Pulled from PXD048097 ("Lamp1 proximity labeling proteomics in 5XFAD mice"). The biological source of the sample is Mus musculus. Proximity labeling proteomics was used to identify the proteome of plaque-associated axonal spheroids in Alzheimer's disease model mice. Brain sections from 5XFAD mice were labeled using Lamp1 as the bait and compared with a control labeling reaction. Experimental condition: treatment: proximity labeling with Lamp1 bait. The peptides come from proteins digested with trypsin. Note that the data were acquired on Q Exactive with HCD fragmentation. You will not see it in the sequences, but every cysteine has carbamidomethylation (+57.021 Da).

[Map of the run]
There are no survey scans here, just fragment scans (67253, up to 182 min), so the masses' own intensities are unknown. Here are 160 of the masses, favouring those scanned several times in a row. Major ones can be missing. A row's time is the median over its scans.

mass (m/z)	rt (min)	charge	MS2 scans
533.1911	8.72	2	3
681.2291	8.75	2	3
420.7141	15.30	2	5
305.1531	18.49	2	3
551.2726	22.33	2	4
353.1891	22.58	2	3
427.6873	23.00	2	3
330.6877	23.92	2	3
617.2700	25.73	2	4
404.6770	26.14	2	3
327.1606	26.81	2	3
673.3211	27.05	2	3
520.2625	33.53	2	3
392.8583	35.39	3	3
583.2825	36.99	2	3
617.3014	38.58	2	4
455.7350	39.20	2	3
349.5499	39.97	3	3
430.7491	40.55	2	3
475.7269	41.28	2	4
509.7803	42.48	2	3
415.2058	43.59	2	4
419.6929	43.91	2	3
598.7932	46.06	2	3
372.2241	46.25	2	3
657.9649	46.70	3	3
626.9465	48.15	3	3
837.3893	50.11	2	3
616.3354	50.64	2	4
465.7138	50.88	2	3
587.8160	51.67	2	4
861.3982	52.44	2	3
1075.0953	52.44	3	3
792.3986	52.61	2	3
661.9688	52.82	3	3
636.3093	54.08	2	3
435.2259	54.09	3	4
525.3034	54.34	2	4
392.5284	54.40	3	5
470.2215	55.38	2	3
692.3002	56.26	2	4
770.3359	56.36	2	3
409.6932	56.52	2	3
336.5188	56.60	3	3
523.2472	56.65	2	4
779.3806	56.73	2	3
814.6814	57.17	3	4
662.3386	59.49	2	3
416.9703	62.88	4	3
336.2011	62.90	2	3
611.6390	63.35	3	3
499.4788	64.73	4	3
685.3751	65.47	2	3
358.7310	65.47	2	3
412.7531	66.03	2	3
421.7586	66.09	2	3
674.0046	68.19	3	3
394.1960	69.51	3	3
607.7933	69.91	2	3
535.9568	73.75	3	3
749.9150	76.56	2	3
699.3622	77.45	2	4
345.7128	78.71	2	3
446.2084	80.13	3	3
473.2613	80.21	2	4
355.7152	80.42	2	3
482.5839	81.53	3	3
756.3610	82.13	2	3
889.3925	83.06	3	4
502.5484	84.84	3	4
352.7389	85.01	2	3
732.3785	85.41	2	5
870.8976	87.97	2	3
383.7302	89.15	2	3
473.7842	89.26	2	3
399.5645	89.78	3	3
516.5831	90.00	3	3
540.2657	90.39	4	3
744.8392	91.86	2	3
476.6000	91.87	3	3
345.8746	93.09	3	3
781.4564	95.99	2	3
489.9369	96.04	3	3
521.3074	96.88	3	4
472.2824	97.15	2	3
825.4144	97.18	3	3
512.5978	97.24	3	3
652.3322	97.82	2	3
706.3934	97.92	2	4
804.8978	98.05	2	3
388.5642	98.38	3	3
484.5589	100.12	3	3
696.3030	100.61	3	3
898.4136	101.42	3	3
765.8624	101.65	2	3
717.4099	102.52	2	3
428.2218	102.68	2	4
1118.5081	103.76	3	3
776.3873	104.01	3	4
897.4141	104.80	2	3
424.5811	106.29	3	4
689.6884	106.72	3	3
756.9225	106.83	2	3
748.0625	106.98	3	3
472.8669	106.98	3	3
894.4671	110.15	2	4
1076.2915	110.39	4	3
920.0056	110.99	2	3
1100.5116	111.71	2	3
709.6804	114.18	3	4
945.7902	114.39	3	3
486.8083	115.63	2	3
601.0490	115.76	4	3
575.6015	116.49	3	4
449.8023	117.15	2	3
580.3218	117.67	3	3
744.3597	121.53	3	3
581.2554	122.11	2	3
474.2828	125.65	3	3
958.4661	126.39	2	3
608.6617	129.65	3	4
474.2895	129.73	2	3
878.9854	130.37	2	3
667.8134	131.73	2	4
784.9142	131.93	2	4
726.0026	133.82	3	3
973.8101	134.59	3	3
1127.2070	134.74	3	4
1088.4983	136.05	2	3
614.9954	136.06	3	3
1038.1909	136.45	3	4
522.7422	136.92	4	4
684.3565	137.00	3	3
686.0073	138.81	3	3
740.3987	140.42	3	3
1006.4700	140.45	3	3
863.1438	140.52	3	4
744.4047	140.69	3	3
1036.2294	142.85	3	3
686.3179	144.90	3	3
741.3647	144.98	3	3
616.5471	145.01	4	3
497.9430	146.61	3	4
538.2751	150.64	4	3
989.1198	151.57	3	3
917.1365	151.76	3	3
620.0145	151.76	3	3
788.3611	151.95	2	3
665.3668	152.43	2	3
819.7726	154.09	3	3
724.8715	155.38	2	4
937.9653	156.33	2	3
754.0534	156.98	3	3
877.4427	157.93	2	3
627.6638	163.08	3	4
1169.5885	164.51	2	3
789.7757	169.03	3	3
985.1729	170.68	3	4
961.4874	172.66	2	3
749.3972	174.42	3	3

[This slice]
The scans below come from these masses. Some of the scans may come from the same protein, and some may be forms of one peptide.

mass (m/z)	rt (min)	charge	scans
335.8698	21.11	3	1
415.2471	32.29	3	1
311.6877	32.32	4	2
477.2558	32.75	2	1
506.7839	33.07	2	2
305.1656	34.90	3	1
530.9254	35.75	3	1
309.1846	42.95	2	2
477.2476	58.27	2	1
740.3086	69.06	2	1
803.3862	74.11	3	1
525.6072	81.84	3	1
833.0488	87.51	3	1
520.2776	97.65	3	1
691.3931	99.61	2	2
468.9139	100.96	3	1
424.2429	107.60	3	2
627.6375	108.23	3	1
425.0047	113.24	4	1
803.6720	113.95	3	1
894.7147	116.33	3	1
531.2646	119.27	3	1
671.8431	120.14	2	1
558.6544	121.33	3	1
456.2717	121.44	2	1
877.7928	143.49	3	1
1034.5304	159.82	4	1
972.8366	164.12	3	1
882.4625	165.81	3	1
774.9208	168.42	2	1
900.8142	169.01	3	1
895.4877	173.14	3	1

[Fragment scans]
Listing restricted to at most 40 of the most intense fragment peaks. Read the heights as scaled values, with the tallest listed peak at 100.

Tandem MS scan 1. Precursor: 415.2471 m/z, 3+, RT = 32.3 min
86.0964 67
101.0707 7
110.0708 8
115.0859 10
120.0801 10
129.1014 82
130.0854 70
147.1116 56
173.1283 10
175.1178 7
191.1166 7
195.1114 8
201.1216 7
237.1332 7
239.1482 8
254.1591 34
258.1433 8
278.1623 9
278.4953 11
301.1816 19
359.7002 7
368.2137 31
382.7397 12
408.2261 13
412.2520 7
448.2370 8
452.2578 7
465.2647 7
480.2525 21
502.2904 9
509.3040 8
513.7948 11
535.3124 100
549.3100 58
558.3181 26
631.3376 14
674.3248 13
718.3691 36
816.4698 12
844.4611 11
Candidate: PRPEVRPPPAK - 99%
Source protein: Myelin-associated oligodendrocyte basic protein (Mobp, Q9D2P8)
Ion assignments: 129.1014: y1-H2O | 130.0854: y1-NH3 | 549.3100: b10^2 | 147.1116: y1 | 254.1591: b2 | 368.2137: b6^2 | 480.2525: b4 | 408.2261: b7-NH3^2 | 382.7397: y7^2 | 513.7948: b9^2 | 509.3040: y5 | 195.1114: int. PP | 237.1332: b2-NH3 | 201.1216: y2-NH3 | 359.7002: b6-NH3^2 | 412.2520: y4 | 452.2578: a4 | 465.2647: b8^2

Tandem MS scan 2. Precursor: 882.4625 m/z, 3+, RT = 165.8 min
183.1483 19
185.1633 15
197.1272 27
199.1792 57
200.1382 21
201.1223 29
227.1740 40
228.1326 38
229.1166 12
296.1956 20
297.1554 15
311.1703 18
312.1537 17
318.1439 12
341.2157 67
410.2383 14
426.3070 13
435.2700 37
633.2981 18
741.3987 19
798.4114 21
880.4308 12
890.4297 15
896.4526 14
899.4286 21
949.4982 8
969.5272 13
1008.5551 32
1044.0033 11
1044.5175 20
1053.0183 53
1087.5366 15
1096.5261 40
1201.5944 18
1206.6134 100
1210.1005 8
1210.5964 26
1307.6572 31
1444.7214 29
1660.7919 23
Candidate: ILNLSPFTVTDHTPMETVVDIFR - 90%
Source protein: H(+)/Cl(-) exchange transporter 4 (Clcn4, Q61418)
Ion assignments: 1206.6134: y10 | 341.2157: b3 | 199.1792: a2 | 1053.0183: y18^2 | 1096.5261: y19^2 | 227.1740: b2 | 228.1326: int. LN | 435.2700: y3 | 1307.6572: y11 | 201.1223: int. LS | 1444.7214: y12 | 1660.7919: y14 | 200.1382: int. LN-CO | 1044.5175: y18-NH3^2 | 1201.5944: y21-NH3^2 | 1087.5366: y19-H2O^2 | 890.4297: b16-NH3^2 | 880.4308: y15^2 | 229.1166: int. DI | 1044.0033: y18-H2O^2 | 1210.1005: y21^2

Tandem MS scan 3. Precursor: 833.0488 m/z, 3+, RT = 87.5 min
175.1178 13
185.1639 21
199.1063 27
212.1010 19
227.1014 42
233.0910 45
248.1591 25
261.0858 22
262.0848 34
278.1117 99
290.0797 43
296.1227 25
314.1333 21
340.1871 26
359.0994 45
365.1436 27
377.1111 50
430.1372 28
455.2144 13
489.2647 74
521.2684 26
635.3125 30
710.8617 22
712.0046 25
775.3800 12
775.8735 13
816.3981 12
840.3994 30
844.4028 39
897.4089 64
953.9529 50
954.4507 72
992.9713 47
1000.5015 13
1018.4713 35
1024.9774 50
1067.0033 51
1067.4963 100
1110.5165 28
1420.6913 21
Candidate: YNSPELDEEGYSIRPEEPGSTK - 99%
Source protein: SH3-containing GRB2-like protein 3-interacting protein 1 (Sgip1, Q8VD37)
Ion assignments: 1067.4963: y19^2 iso1 | 278.1117: b2 | 489.2647: y5 | 954.4507: y17^2 iso1 | 897.4089: y16^2 | 1067.0033: y19^2 | 953.9529: y17^2 | 227.1014: int. PE | 844.4028: y8 | 1018.4713: y18^2 | 1110.5165: y20^2 | 365.1436: b3 | 199.1063: int. PE-CO | 340.1871: int. PEL | 296.1227: int. SPE-H2O | 248.1591: y2 | 710.8617: y13^2 | 261.0858: b2-NH3 | 314.1333: int. SPE | 1420.6913: y13 | 455.2144: int. PELD | 1000.5015: y9 | 775.3800: y14^2

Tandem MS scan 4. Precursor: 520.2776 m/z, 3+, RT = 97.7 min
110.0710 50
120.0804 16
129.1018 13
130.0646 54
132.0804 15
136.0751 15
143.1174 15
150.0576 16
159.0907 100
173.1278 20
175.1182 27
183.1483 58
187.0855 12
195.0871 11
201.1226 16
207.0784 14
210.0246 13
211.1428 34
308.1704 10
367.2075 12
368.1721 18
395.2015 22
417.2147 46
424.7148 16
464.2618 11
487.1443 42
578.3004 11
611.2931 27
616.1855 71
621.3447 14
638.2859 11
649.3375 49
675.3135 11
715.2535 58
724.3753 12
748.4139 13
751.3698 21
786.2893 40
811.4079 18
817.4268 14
Candidate: VNIHGGAVSLGHPIGM - 99%
Source protein: Acetyl-CoA acetyltransferase, mitochondrial (Acat1, Q8QZT1)
Ion assignments: 110.0710: immonium H | 649.3375: b7 | 417.2147: y4 | 611.2931: y6 | 395.2015: int. SLGH | 811.4079: y8 | 150.0576: y1 | 817.4268: b9-H2O | 207.0784: y2 | 621.3447: a7 | 724.3753: y7 | 578.3004: b6 | 464.2618: b4 | 308.1704: int. IHG

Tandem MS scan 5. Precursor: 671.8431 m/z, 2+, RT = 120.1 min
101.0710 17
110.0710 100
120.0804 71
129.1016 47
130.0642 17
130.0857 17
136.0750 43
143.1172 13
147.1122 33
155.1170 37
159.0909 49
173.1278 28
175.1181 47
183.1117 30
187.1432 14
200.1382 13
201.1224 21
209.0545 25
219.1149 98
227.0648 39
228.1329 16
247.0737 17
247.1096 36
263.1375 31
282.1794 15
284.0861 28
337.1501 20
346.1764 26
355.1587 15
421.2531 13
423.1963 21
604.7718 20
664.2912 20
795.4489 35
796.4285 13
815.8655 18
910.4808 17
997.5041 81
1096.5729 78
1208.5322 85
Candidate: M[Oxidation]VVSDFQVFVR - 99%
Source protein: Monoglyceride lipase (Mgll, O35678)
Ion assignments: 219.1149: a2 | 997.5041: y8 | 1096.5729: y9 | 120.0804: immonium F | 175.1181: y1 | 247.1096: b2 | 795.4489: y6 | 183.1117: b2-CH4SO | 346.1764: b3 | 910.4808: y7 | 101.0710: immonium Q | 282.1794: b3-CH4SO | 421.2531: y3

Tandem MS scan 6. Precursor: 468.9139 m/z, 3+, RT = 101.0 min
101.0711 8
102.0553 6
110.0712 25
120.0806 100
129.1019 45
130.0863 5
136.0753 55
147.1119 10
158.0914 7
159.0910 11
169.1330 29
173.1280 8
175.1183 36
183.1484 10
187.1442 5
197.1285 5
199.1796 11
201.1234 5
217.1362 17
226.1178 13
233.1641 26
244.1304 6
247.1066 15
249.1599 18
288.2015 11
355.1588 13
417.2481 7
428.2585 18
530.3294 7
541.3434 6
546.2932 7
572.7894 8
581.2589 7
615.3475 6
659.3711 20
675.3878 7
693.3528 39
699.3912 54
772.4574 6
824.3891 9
Candidate: FLDSDKPQWLR - 90%
Source protein: Protein MON2 homolog (Mon2, Q80TL7)
Ion assignments: 120.0806: immonium F | 699.3912: y5 | 175.1183: y1 | 233.1641: a2 | 288.2015: y2 | 159.0910: immonium W | 572.7894: y9^2 | 101.0711: immonium Q | 158.0914: y1-NH3

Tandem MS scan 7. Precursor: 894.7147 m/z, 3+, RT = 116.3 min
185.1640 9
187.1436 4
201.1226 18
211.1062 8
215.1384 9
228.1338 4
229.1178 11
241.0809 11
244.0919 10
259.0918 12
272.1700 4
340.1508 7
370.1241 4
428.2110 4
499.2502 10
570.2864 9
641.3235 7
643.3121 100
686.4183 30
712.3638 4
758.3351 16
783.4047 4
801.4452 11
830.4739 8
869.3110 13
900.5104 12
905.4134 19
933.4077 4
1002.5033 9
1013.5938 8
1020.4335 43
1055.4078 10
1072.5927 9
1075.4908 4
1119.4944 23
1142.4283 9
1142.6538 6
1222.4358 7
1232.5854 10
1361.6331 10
Candidate: EVEETDEM[Oxidation]DQVELVDFDPNQER - 90%
Source protein: DnaJ homolog subfamily A member 1 (Dnaja1, P63037)
Ion assignments: 643.3121: y5 | 1020.4335: y8 | 1119.4944: y9 | 905.4134: y7 | 201.1226: a2 | 758.3351: y6 | 259.0918: int. EE | 241.0809: int. EE-H2O | 229.1178: b2 | 1232.5854: y10 | 244.0919: int. DQ | 1361.6331: y11 | 211.1062: b2-H2O | 1222.4358: b10 | 340.1508: b3-H2O | 228.1338: int. QV

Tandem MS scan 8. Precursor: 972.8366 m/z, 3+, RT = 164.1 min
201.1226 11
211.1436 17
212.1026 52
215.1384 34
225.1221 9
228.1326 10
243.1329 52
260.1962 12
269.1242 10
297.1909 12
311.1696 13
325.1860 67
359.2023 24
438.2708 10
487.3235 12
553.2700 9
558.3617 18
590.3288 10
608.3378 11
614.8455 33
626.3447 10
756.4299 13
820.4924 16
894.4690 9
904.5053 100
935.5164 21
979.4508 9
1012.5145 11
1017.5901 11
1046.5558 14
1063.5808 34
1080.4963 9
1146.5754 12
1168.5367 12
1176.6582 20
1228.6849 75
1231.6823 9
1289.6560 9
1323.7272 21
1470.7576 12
Candidate: ISTPLNPGNPVNNQM[Oxidation]FIQDYVANLLK - 90%
Source protein: Exportin-1 (Xpo1, Q6P5F9)
Ion assignments: 325.1860: int. PLN | 1063.5808: y9 | 935.5164: y8 | 1323.7272: y11 | 1176.6582: y10 | 558.3617: y5 | 820.4924: y7 | 1046.5558: y9-NH3 | 311.1696: int. NPV | 487.3235: y4 | 260.1962: y2 | 1470.7576: y12 | 608.3378: b6-H2O | 201.1226: b2 | 626.3447: b6 | 269.1242: int. NPG | 894.4690: b9 | 553.2700: int. PVNNQ

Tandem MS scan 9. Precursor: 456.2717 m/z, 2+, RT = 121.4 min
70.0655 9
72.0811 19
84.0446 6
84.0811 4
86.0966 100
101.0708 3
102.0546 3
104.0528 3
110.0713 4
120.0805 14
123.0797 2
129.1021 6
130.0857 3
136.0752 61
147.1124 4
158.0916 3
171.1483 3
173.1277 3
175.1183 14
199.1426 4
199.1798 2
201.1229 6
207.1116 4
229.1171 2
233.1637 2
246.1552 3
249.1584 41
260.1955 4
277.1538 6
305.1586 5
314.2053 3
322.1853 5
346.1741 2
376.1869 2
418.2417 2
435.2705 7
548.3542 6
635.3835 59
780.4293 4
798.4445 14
Candidate: LYSLLFR - 99%
Source protein: Cytochrome b-c1 complex subunit 9 (Uqcr10, Q8R1I1)
Ion assignments: 86.0966: immonium L/I | 136.0752: immonium Y | 635.3835: y5 | 249.1584: a2 | 798.4445: y6 | 175.1183: y1 | 120.0805: immonium F | 435.2705: y3 | 201.1229: int. SL | 548.3542: y4 | 277.1538: b2 | 322.1853: y2 | 305.1586: y2-NH3 | 173.1277: int. SL-CO | 314.2053: int. SLL | 158.0916: y1-NH3 | 346.1741: b3-H2O | 418.2417: y3-NH3

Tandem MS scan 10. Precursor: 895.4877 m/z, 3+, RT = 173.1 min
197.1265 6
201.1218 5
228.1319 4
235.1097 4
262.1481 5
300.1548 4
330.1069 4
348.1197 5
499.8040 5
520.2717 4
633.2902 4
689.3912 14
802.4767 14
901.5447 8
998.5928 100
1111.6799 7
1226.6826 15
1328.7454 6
Candidate: AVEGPSTVLTTAVMTDLPVISNILSR - 90%
Source protein: Protein MON2 homolog (Mon2, Q80TL7)
Ion assignments: 998.5928: y9 | 689.3912: y6 | 802.4767: y7 | 901.5447: y8 | 1111.6799: y10 | 197.1265: int. PV | 262.1481: y2 | 499.8040: y9^2 | 348.1197: int. MTD | 201.1218: int. TV | 300.1548: b3 | 228.1319: int. NI

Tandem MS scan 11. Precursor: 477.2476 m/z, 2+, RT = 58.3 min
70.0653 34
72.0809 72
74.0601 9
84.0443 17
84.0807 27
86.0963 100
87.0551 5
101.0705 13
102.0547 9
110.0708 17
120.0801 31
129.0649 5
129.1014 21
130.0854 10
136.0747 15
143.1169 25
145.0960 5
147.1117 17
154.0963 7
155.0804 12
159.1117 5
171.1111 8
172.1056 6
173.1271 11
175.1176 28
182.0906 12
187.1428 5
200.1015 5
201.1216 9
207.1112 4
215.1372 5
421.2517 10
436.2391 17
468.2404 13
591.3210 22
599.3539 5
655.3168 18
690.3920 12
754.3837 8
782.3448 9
Candidate: QAVSM[Oxidation]FVR - 99%
Source protein: Alpha-aminoadipic semialdehyde dehydrogenase (Aldh7a1, Q9DBF1)
Ion assignments: 72.0809: immonium V | 120.0801: immonium F | 175.1176: y1 | 591.3210: y5-CH4SO | 655.3168: y5 | 84.0443: immonium Q-NH3 | 101.0705: a1 | 468.2404: precursor-H2O^2 | 182.0906: b2-H2O | 421.2517: y3 | 754.3837: y6 | 172.1056: a2 | 200.1015: b2

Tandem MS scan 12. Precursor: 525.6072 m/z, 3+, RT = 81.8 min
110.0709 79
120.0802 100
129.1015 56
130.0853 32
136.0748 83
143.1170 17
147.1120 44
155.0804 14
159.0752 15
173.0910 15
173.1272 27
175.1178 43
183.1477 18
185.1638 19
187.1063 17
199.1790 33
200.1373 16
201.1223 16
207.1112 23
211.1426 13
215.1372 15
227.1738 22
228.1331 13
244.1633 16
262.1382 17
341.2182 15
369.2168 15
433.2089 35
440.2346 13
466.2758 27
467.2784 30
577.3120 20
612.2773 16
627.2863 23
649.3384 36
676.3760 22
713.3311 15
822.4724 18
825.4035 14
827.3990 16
Candidate: VNIHGGAVSLGHPIGM[Oxidation] - 40%; or VNIHGGAVSLGHP[Oxidation]IGM - 10%
Source protein: Acetyl-CoA acetyltransferase, mitochondrial (Acat1, Q8QZT1), if the peptide is right
Ion assignments for the first candidate: 110.0709: immonium H | 649.3384: b7 | 433.2089: y4 | 627.2863: y6 | 676.3760: y7-CH4SO | 827.3990: y8 | 159.0752: y2-CH4SO

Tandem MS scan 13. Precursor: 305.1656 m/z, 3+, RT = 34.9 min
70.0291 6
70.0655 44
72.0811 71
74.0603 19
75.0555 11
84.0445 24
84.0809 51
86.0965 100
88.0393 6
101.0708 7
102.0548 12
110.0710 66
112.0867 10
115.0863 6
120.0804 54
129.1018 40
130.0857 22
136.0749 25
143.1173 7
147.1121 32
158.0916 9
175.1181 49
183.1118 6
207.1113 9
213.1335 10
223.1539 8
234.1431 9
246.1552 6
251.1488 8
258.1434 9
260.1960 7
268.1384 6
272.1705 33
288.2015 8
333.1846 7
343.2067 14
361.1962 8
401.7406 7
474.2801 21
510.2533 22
Candidate: KKM[Oxidation]SFEK - 90%
Source protein: N(alpha)-acetyltransferase 20, NatB catalytic subunit (Naa20, G5E8X4)
Ion assignments: 120.0804: immonium F | 84.0809: immonium K-NH3 | 129.1018: b2^2 | 147.1121: y1 | 84.0445: immonium E-H2O | 510.2533: y4 | 130.0857: y1-NH3 | 74.0603: y1^2 | 102.0548: immonium E | 258.1434: y2-H2O

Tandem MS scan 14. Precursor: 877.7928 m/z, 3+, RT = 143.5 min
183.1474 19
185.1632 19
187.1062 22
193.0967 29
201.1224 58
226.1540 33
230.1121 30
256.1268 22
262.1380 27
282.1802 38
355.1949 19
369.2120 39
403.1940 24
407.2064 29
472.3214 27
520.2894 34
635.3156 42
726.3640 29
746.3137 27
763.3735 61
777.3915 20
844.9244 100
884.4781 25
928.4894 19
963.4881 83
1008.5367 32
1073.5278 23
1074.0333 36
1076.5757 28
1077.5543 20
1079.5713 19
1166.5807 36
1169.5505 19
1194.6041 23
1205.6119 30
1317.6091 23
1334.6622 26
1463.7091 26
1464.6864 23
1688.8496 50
Candidate: LSVSVTQLDPKEEELSLQDITMR - 99%
Source protein: Actin-binding protein WASF1 (Wasf1, Q8R5H6)
Ion assignments: 844.9244: y14^2 | 963.4881: y8 | 763.3735: y6 | 201.1224: b2 | 1688.8496: y14 | 635.3156: y5 | 369.2120: b4-H2O | 282.1802: b3-H2O | 1074.0333: y18^2 iso1 | 1166.5807: y20^2 | 520.2894: y4 | 226.1540: int. PK | 1205.6119: y10 | 230.1121: int. TQ | 726.3640: int. PKEEEL | 407.2064: y3 | 1076.5757: y9 | 1334.6622: y11 | 1463.7091: y12 | 1073.5278: y18^2 | 187.1062: int. SV | 355.1949: int. PKE

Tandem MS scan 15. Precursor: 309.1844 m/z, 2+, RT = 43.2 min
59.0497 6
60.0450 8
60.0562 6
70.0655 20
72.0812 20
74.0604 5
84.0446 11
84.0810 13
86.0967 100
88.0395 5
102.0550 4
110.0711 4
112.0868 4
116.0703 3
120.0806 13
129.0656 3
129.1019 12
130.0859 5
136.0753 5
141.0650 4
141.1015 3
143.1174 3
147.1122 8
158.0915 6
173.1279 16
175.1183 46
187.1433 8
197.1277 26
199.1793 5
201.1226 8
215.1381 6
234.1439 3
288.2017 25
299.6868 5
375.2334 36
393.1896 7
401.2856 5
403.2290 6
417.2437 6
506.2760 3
Candidate: SIGAAAK - 70%
Source protein: Heat shock 70 kDa protein 4 (Hspa4, Q61316), if the peptide is right
Ion assignments: 86.0967: immonium L/I | 173.1279: a2 | 84.0810: immonium K-NH3 | 129.1019: y1-H2O | 147.1122: y1 | 201.1226: b2 | 60.0450: a1 | 417.2437: y5 | 130.0859: y1-NH3

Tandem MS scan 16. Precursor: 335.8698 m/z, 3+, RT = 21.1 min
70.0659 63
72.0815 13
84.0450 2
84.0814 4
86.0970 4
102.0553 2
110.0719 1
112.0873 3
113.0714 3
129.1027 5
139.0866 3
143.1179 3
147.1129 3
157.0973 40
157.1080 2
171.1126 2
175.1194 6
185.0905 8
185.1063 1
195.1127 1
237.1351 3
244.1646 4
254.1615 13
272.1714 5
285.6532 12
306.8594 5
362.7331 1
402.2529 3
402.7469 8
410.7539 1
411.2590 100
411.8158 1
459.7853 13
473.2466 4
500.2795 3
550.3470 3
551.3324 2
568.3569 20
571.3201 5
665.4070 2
Candidate: SPPRPAKPR - 99%
Source protein: Myelin-associated oligodendrocyte basic protein (Mobp, Q9D2P8)
Ion assignments: 411.2590: y7^2 | 70.0659: immonium P | 157.0973: a2 | 568.3569: y5 | 254.1615: y2-H2O | 459.7853: y8^2 | 402.7469: y7-NH3^2 | 185.0905: b2 | 175.1194: y1 | 306.8594: y8^3 | 272.1714: y2 | 84.0814: immonium K-NH3 | 112.0873: immonium R-NH3 | 550.3470: int. PRPAK | 551.3324: y5-NH3 | 157.1080: y1-H2O | 195.1127: int. PP | 362.7331: y6^2

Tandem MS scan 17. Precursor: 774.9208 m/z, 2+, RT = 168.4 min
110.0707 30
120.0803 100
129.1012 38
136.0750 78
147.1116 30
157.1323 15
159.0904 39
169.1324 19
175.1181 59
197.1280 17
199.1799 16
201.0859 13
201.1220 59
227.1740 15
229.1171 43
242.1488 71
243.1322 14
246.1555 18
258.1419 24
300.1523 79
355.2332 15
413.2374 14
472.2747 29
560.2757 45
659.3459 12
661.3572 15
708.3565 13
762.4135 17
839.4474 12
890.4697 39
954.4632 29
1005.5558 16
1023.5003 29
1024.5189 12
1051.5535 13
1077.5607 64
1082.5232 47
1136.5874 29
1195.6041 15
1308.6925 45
Candidate: DLAILLGMLDPVEK with a sodium ion in place of a proton (+21.982 Da); the site is not settled - 40%
Source protein: Peroxiredoxin-6 (Prdx6, O08709), if the peptide is right
Ion assignments: 300.1523: b3 | 1077.5607: b10 | 201.1220: a2 | 560.2757: y10-NH3^2 | 229.1171: b2 | 129.1012: y1-H2O | 147.1116: y1 | 472.2747: y4 | 1023.5003: y9 | 1136.5874: y10 | 258.1419: y2-H2O | 413.2374: b4

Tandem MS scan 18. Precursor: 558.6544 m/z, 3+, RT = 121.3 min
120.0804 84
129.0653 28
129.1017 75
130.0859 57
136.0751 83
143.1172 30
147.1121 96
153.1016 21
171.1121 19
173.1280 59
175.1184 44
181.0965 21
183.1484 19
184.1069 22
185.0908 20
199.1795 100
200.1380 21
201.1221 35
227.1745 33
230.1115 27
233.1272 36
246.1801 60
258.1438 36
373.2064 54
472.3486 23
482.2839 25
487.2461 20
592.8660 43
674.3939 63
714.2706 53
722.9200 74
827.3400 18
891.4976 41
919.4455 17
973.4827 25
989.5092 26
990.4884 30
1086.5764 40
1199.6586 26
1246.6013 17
Candidate: GATPYGGVK[Methyl]LEDLIVK - 25%; or GATPYGGVKLED[Methyl]LIVK - 5%
Source protein: Acetyl-CoA acetyltransferase, mitochondrial (Acat1, Q8QZT1), if the peptide is right
Ion assignments for the first candidate: 147.1121: y1 | 136.0751: immonium Y | 129.1017: y1-H2O | 722.9200: y13^2 | 674.3939: y12^2 | 246.1801: y2 | 130.0859: y1-NH3 | 592.8660: y11^2 | 129.0653: b2 | 230.1115: b3 | 482.2839: y13^3 | 472.3486: y4

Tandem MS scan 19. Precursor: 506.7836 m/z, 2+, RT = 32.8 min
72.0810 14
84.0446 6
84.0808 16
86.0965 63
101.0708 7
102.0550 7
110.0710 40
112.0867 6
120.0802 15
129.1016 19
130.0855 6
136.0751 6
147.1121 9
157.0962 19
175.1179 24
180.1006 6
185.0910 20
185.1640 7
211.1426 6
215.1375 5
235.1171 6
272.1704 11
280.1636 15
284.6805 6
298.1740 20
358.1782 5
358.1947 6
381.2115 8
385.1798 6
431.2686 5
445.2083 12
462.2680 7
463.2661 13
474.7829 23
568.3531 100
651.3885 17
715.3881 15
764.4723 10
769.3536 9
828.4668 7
Candidate: SPLM[Oxidation]PAKPR - 99%
Source protein: Myelin-associated oligodendrocyte basic protein (Mobp, Q9D2P8)
Ion assignments: 568.3531: y5 | 86.0965: immonium L/I | 175.1179: y1 | 474.7829: precursor-CH4SO^2 | 298.1740: b3 | 185.0910: b2 | 157.0962: a2 | 651.3885: y6-CH4SO | 84.0808: immonium K-NH3 | 280.1636: b3-H2O | 715.3881: y6 | 463.2661: y8^2 | 445.2083: b4 | 272.1704: y2 | 764.4723: y7-CH4SO | 381.2115: b4-CH4SO | 828.4668: y7 | 284.6805: y5^2 | 211.1426: int. PL | 112.0867: immonium R-NH3 | 358.1947: y6^2 | 431.2686: y8-CH4SO^2 | 358.1782: int. PLM[Oxidation]

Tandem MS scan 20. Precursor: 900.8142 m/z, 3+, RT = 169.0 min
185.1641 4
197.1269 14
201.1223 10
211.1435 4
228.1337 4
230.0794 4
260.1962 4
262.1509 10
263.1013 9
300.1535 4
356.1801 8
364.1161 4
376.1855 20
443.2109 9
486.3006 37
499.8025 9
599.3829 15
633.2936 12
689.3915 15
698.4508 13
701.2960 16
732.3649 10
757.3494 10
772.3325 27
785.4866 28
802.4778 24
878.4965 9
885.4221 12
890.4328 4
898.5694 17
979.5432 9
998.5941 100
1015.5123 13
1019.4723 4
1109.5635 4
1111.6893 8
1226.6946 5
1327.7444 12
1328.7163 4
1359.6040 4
Relative to scan 10, the neutral mass is about 15.98 Da heavier. The peaks in common include that scan's b3, y2, y6, y7, y9, y9^2 and y10.
Candidate: AVEGPSTVLTTAVM[Oxidation]TDLPVISNILSR - 90%
Source protein: Protein MON2 homolog (Mon2, Q80TL7)
Ion assignments: 998.5941: y9 | 802.4778: y7 | 689.3915: y6 | 1327.7444: y12 | 262.1509: y2 | 499.8025: y9^2 | 1111.6893: y10 | 1226.6946: y11 | 364.1161: int. M[Oxidation]TD | 300.1535: b3 | 1109.5635: b12-H2O

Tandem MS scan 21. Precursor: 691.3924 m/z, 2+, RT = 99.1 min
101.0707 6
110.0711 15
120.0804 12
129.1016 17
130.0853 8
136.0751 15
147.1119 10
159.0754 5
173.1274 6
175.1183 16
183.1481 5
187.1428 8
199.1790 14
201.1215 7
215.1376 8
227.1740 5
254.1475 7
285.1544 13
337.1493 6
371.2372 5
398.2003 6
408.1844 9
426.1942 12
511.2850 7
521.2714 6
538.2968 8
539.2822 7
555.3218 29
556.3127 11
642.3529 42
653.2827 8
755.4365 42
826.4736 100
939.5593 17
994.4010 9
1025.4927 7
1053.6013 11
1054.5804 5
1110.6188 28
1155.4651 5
Candidate: ASIGNIALSPSPVR - 99%
Source protein: SH3-containing GRB2-like protein 3-interacting protein 1 (Sgip1, Q8VD37)
Ion assignments: 826.4736: y8 | 642.3529: y6 | 755.4365: y7 | 555.3218: y5 | 1110.6188: y11 | 939.5593: y9 | 175.1183: y1 | 285.1544: int. IGN | 426.1942: b5-NH3 | 1053.6013: y10 | 538.2968: b6-H2O | 254.1475: b3-H2O | 539.2822: b6-NH3 | 201.1215: int. SI | 173.1274: int. SI-CO | 159.0754: b2 | 371.2372: y3

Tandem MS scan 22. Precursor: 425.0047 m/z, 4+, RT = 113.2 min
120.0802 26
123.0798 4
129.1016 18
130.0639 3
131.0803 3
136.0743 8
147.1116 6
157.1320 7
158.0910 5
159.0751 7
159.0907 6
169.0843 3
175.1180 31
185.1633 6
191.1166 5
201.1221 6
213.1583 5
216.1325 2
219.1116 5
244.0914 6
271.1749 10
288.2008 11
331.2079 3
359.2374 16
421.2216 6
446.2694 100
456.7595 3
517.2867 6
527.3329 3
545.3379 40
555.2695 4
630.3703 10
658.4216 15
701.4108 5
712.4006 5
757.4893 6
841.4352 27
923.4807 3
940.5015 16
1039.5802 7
Candidate: ASKPTLNEVVIVSAIR - 99%
Source protein: Acetyl-CoA acetyltransferase, mitochondrial (Acat1, Q8QZT1)
Ion assignments: 446.2694: y4 | 545.3379: y5 | 175.1180: y1 | 841.4352: b8 | 359.2374: y3 | 940.5015: b9 | 658.4216: y6 | 288.2008: y2 | 271.1749: y2-NH3 | 1039.5802: b10 | 159.0751: b2 | 757.4893: y7 | 185.1633: int. VI-CO | 244.0914: int. NE | 421.2216: b8^2 | 213.1583: int. VI | 712.4006: b7 | 158.0910: y1-NH3 | 131.0803: a2 | 923.4807: b9-NH3 | 216.1325: int. SK

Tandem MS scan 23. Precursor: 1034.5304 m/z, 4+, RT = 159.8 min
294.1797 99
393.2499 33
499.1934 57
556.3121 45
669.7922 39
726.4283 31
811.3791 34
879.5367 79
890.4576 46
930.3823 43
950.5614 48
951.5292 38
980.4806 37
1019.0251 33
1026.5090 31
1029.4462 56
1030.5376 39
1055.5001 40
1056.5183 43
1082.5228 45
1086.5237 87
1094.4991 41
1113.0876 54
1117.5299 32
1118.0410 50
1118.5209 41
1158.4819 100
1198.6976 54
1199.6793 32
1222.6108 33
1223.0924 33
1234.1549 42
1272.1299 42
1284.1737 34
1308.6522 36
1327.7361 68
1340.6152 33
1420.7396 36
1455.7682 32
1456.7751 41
Candidate: VM[Oxidation]DHPGNYVEPTIVTGLAHDAPIVHQETFAPILYVFK - 90%
Source protein: Alpha-aminoadipic semialdehyde dehydrogenase (Aldh7a1, Q9DBF1)
Ion assignments: 1158.4819: b10 | 294.1797: y2 | 879.5367: y7 | 1327.7361: y11 | 499.1934: b4 | 1029.4462: b9 | 1198.6976: y10 | 1113.0876: y19^2 | 1118.0410: b21^2 iso1 | 950.5614: y8 | 556.3121: y4 | 930.3823: b8 | 1272.1299: b24^2 | 1456.7751: y12 iso1 | 669.7922: b12-H2O^2 | 951.5292: y16^2 | 1284.1737: y23^2 | 1222.6108: b23^2 | 393.2499: y3 | 1117.5299: b21^2 | 1455.7682: y12

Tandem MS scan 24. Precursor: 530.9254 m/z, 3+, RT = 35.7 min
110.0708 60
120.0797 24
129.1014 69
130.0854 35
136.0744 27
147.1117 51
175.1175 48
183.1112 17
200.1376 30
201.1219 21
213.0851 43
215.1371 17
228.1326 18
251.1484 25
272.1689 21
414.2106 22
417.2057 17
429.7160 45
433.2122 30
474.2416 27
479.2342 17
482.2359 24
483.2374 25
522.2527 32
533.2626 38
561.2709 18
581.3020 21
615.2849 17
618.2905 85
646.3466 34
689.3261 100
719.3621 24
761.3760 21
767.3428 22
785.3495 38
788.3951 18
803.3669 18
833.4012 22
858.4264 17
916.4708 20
Candidate: LHNYSSTVAGQNSGR - 99%
Source protein: Glutamate receptor ionotropic, NMDA 2B (Grin2b, Q01097)
Ion assignments: 689.3261: y7 | 618.2905: y6 | 110.0708: immonium H | 175.1175: y1 | 785.3495: b7-H2O | 433.2122: y4 | 136.0744: immonium Y | 251.1484: b2 | 561.2709: y5 | 803.3669: b7 | 228.1326: int. VAG | 788.3951: y8 | 615.2849: b5

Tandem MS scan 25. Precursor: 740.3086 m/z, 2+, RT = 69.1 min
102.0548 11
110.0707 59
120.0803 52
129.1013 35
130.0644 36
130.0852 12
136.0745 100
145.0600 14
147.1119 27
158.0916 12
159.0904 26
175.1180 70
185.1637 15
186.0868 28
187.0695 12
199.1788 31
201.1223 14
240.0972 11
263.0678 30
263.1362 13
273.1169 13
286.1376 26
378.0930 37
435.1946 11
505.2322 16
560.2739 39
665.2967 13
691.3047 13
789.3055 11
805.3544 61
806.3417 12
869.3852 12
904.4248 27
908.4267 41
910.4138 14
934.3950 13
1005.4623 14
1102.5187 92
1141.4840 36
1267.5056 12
Candidate: M[Oxidation]DDPTVNWSNER - 99%
Source protein: Eukaryotic peptide chain release factor GTP-binding subunit ERF3A (Gspt1, Q8R050)
Ion assignments: 1102.5187: y9 | 175.1180: y1 | 805.3544: y6 | 378.0930: b3 | 263.0678: b2 | 904.4248: y7 | 159.0904: immonium W | 505.2322: y4 | 1005.4623: y8 | 691.3047: y5 | 158.0916: y1-NH3 | 789.3055: b7 | 102.0548: immonium E

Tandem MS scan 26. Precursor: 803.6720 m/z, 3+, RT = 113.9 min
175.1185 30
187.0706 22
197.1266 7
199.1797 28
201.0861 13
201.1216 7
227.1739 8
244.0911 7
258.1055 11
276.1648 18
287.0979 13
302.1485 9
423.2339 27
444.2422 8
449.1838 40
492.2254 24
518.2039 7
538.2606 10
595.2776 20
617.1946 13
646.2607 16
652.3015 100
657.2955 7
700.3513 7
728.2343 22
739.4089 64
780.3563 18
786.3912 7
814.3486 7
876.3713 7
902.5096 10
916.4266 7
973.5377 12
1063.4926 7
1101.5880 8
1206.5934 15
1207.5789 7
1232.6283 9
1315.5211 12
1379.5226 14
Candidate: DAAEAEAWMGEQELHM[Oxidation]MGQEK picked at isotope +2 - 25%; or DAAEAEAWMGEQELHMM[Oxidation]GQEK picked at isotope +2 - 20%
Source protein: Spectrin beta chain (Sptbn2, Q68FG2), if the peptide is right
Ion assignments for the first candidate: 187.0706: b2 | 258.1055: b3 | 876.3713: y7

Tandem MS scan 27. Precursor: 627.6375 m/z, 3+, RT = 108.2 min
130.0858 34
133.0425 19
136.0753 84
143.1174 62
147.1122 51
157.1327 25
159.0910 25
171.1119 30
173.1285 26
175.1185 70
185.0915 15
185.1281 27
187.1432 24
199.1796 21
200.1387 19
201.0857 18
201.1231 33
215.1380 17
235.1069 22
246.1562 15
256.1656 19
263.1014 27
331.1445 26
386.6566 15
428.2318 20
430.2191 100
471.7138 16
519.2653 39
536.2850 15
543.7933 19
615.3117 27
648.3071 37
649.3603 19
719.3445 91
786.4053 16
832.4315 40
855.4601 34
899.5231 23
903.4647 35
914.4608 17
Candidate: none found

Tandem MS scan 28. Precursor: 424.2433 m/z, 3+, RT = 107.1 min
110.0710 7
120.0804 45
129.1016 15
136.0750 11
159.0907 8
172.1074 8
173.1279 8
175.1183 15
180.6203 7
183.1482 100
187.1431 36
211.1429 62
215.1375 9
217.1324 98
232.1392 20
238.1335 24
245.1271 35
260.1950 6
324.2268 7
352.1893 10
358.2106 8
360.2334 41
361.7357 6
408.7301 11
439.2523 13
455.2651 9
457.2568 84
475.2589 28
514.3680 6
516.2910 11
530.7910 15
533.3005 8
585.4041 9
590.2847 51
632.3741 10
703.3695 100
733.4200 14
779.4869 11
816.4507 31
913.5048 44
Candidate: LPFPIIDDKGR - 99%
Source protein: Peroxiredoxin-6 (Prdx6, O08709)
Ion assignments: 183.1482: a2 | 703.3695: y6 | 217.1324: int. PF-CO | 457.2568: y8^2 | 211.1429: b2 | 590.2847: y5 | 120.0804: immonium F | 913.5048: y8 | 360.2334: y3 | 245.1271: int. PF | 816.4507: y7 | 475.2589: y4 | 238.1335: y4^2 | 232.1392: y2 | 175.1183: y1 | 530.7910: y9^2 | 439.2523: int. PIID | 408.7301: y7^2 | 352.1893: y6^2 | 455.2651: b4 | 358.2106: b3 | 172.1074: y3-NH3^2 | 180.6203: y3^2 | 324.2268: int. PII

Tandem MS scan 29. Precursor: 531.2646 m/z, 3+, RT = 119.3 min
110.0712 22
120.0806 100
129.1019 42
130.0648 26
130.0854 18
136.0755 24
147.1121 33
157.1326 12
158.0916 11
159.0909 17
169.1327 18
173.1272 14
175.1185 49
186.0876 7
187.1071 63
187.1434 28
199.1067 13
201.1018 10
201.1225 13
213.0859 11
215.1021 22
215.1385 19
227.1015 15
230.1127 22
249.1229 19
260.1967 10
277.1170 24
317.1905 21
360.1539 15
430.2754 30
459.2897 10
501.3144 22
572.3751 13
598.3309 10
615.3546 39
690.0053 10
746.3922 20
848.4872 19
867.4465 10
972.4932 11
Candidate: FETLEPEMNALAAR - 99%
Source protein: Spectrin beta chain (Sptbn2, Q68FG2)
Ion assignments: 120.0806: immonium F | 175.1185: y1 | 615.3546: y6 | 430.2754: y4 | 187.1434: int. TL-CO | 277.1170: b2 | 501.3144: y5 | 317.1905: y3 | 746.3922: y7 | 215.1385: int. TL | 249.1229: a2 | 360.1539: b3-H2O | 227.1015: int. EP | 199.1067: int. EP-CO | 972.4932: y9 | 158.0916: y1-NH3 | 598.3309: y6-NH3 | 186.0876: int. NA

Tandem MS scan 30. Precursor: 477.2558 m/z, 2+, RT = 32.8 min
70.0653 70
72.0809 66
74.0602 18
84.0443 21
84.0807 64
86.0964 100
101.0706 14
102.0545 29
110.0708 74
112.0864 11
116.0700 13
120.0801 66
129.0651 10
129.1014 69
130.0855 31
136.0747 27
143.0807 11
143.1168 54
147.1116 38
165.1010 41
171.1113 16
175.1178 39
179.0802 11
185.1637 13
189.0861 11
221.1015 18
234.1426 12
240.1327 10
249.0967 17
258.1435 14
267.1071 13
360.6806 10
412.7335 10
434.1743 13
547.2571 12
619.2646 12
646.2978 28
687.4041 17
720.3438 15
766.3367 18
Candidate: EHGQLLEK - 90%
Source protein: Exportin-1 (Xpo1, Q6P5F9)
Ion assignments: 86.0964: immonium L/I | 110.0708: immonium H | 129.1014: y1-H2O | 84.0807: immonium K-NH3 | 147.1116: y1 | 130.0855: y1-NH3 | 102.0545: a1 | 84.0443: immonium E-H2O | 687.4041: y6 | 249.0967: b2-H2O | 101.0706: immonium Q | 258.1435: y2-H2O | 267.1071: b2 | 434.1743: b4-H2O | 547.2571: b5-H2O | 412.7335: y7^2

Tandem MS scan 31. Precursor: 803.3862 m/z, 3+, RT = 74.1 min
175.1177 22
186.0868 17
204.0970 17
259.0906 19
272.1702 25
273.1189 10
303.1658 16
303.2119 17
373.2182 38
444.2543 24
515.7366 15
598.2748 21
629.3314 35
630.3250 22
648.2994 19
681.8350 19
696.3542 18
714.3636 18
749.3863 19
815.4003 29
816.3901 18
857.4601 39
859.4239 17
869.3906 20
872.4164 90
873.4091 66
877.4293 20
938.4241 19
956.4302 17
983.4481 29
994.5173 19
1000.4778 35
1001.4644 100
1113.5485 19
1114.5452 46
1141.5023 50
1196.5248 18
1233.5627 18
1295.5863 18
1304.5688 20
Candidate: EEVKEVYM[Oxidation]GN[Deamidated]VIQGGEGQAPTR - 95%
Source protein: Acetyl-CoA acetyltransferase, mitochondrial (Acat1, Q8QZT1)
Ion assignments: 872.4164: y9 | 373.2182: y3 | 1000.4778: y10 | 629.3314: y6 | 983.4481: y10-NH3 | 815.4003: y8 | 444.2543: y4 | 175.1177: y1 | 598.2748: b5-NH3 | 877.4293: b7 | 1113.5485: y11 | 259.0906: b2 | 648.2994: b11^2 | 1295.5863: b11 | 714.3636: b6 | 1196.5248: b10 | 696.3542: b6-H2O | 859.4239: b7-H2O | 186.0868: int. QG

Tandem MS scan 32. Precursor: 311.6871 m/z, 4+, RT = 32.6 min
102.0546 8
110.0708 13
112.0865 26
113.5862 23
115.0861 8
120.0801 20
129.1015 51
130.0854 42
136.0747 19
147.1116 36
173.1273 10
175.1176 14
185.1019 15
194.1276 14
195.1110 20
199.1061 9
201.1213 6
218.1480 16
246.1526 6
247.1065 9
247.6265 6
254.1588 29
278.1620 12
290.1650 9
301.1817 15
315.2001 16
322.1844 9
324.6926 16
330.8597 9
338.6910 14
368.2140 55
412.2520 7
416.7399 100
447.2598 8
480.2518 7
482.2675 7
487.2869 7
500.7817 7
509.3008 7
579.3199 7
The same neutral mass as scan 1, at another charge and at about the same time. Shared peaks include scan 1's b2, b4, b6^2, y1, y4 and y5.
Candidate: PRPEVRPPPAK - 99%
Source protein: Myelin-associated oligodendrocyte basic protein (Mobp, Q9D2P8)
Ion assignments: 416.7399: b7^2 | 368.2140: b6^2 | 129.1015: y1-H2O | 130.0854: y1-NH3 | 147.1116: y1 | 254.1588: b2 | 112.0865: immonium R-NH3 | 195.1110: int. PP | 324.6926: y6-NH3^2 | 218.1480: y2 | 315.2001: y3 | 278.1620: b7^3 | 290.1650: b5^2 | 330.8597: y9^3 | 447.2598: y8^2 | 102.0546: immonium E | 482.2675: int. RPEV | 480.2518: b4 | 579.3199: b5 | 412.2520: y4 | 509.3008: y5 | 201.1213: y2-NH3

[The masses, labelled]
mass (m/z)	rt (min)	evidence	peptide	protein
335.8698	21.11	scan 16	SPPRPAKPR	Mobp
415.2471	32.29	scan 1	PRPEVRPPPAK	Mobp
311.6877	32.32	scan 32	PRPEVRPPPAK	Mobp
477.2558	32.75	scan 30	EHGQLLEK	Xpo1
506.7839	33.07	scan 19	SPLM[Oxidation]PAKPR	Mobp
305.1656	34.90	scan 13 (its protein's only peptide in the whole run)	KKM[Oxidation]SFEK	Naa20 (rests on one peptide)
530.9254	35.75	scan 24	LHNYSSTVAGQNSGR	Grin2b
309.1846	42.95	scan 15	SIGAAAK (uncertain)	Hspa4, if the peptide is right
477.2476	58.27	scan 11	QAVSM[Oxidation]FVR	Aldh7a1
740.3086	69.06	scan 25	M[Oxidation]DDPTVNWSNER	Gspt1
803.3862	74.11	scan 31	EEVKEVYM[Oxidation]GN[Deamidated]VIQGGEGQAPTR	Acat1
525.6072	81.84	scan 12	VNIHGGAVSLGHPIGM[Oxidation] (only a guess)	Acat1, if the peptide is right
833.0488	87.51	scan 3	YNSPELDEEGYSIRPEEPGSTK	Sgip1
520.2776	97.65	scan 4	VNIHGGAVSLGHPIGM	Acat1
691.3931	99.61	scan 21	ASIGNIALSPSPVR	Sgip1
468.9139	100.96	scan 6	FLDSDKPQWLR	Mon2
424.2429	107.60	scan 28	LPFPIIDDKGR	Prdx6
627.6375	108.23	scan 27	unlabelled	-
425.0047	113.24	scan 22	ASKPTLNEVVIVSAIR	Acat1
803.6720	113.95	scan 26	DAAEAEAWMGEQELHM[Oxidation]MGQEK picked at isotope +2 (only a guess)	Sptbn2, if the peptide is right
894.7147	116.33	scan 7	EVEETDEM[Oxidation]DQVELVDFDPNQER	Dnaja1
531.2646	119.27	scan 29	FETLEPEMNALAAR	Sptbn2
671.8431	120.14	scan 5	M[Oxidation]VVSDFQVFVR	Mgll
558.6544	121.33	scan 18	GATPYGGVK[Methyl]LEDLIVK (only a guess)	Acat1, if the peptide is right
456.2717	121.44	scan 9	LYSLLFR	Uqcr10
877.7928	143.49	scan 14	LSVSVTQLDPKEEELSLQDITMR	Wasf1
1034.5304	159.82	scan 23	VM[Oxidation]DHPGNYVEPTIVTGLAHDAPIVHQETFAPILYVFK	Aldh7a1
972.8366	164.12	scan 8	ISTPLNPGNPVNNQM[Oxidation]FIQDYVANLLK	Xpo1
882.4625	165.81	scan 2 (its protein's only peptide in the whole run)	ILNLSPFTVTDHTPMETVVDIFR	Clcn4 (rests on one peptide)
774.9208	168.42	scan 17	DLAILLGMLDPVEK with a sodium ion in place of a proton (+21.982 Da) (unlocalised) (only a guess)	Prdx6, if the peptide is right
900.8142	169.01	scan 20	AVEGPSTVLTTAVM[Oxidation]TDLPVISNILSR	Mon2
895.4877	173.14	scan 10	AVEGPSTVLTTAVMTDLPVISNILSR	Mon2

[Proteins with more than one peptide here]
- Scans 1, 16, 19 and 32: 3 peptides of Myelin-associated oligodendrocyte basic protein (Mobp, Q9D2P8). These scans cover residues 98-115 and 126-136 of its 170 residues.
- Scans 3 and 21: 2 peptides of SH3-containing GRB2-like protein 3-interacting protein 1 (Sgip1, Q8VD37). These scans cover residues 76-97 and 141-154 of its 806 residues.
- Scans 4, 22 and 31: 3 peptides of Acetyl-CoA acetyltransferase, mitochondrial (Acat1, Q8QZT1). These scans cover residues 31-46, 81-102 and 371-386 of its 424 residues. Scans 12 and 18 may belong here too.
- Scans 6, 10 and 20: 2 peptides of Protein MON2 homolog (Mon2, Q80TL7). These scans cover residues 341-351 and 724-749 of its 1715 residues.
- Scans 8 and 30: 2 peptides of Exportin-1 (Xpo1, Q6P5F9). These scans cover residues 332-339 and 958-983 of its 1071 residues.
- Scans 11 and 23: 2 peptides of Alpha-aminoadipic semialdehyde dehydrogenase (Aldh7a1, Q9DBF1). These scans cover residues 376-383 and 401-437 of its 539 residues.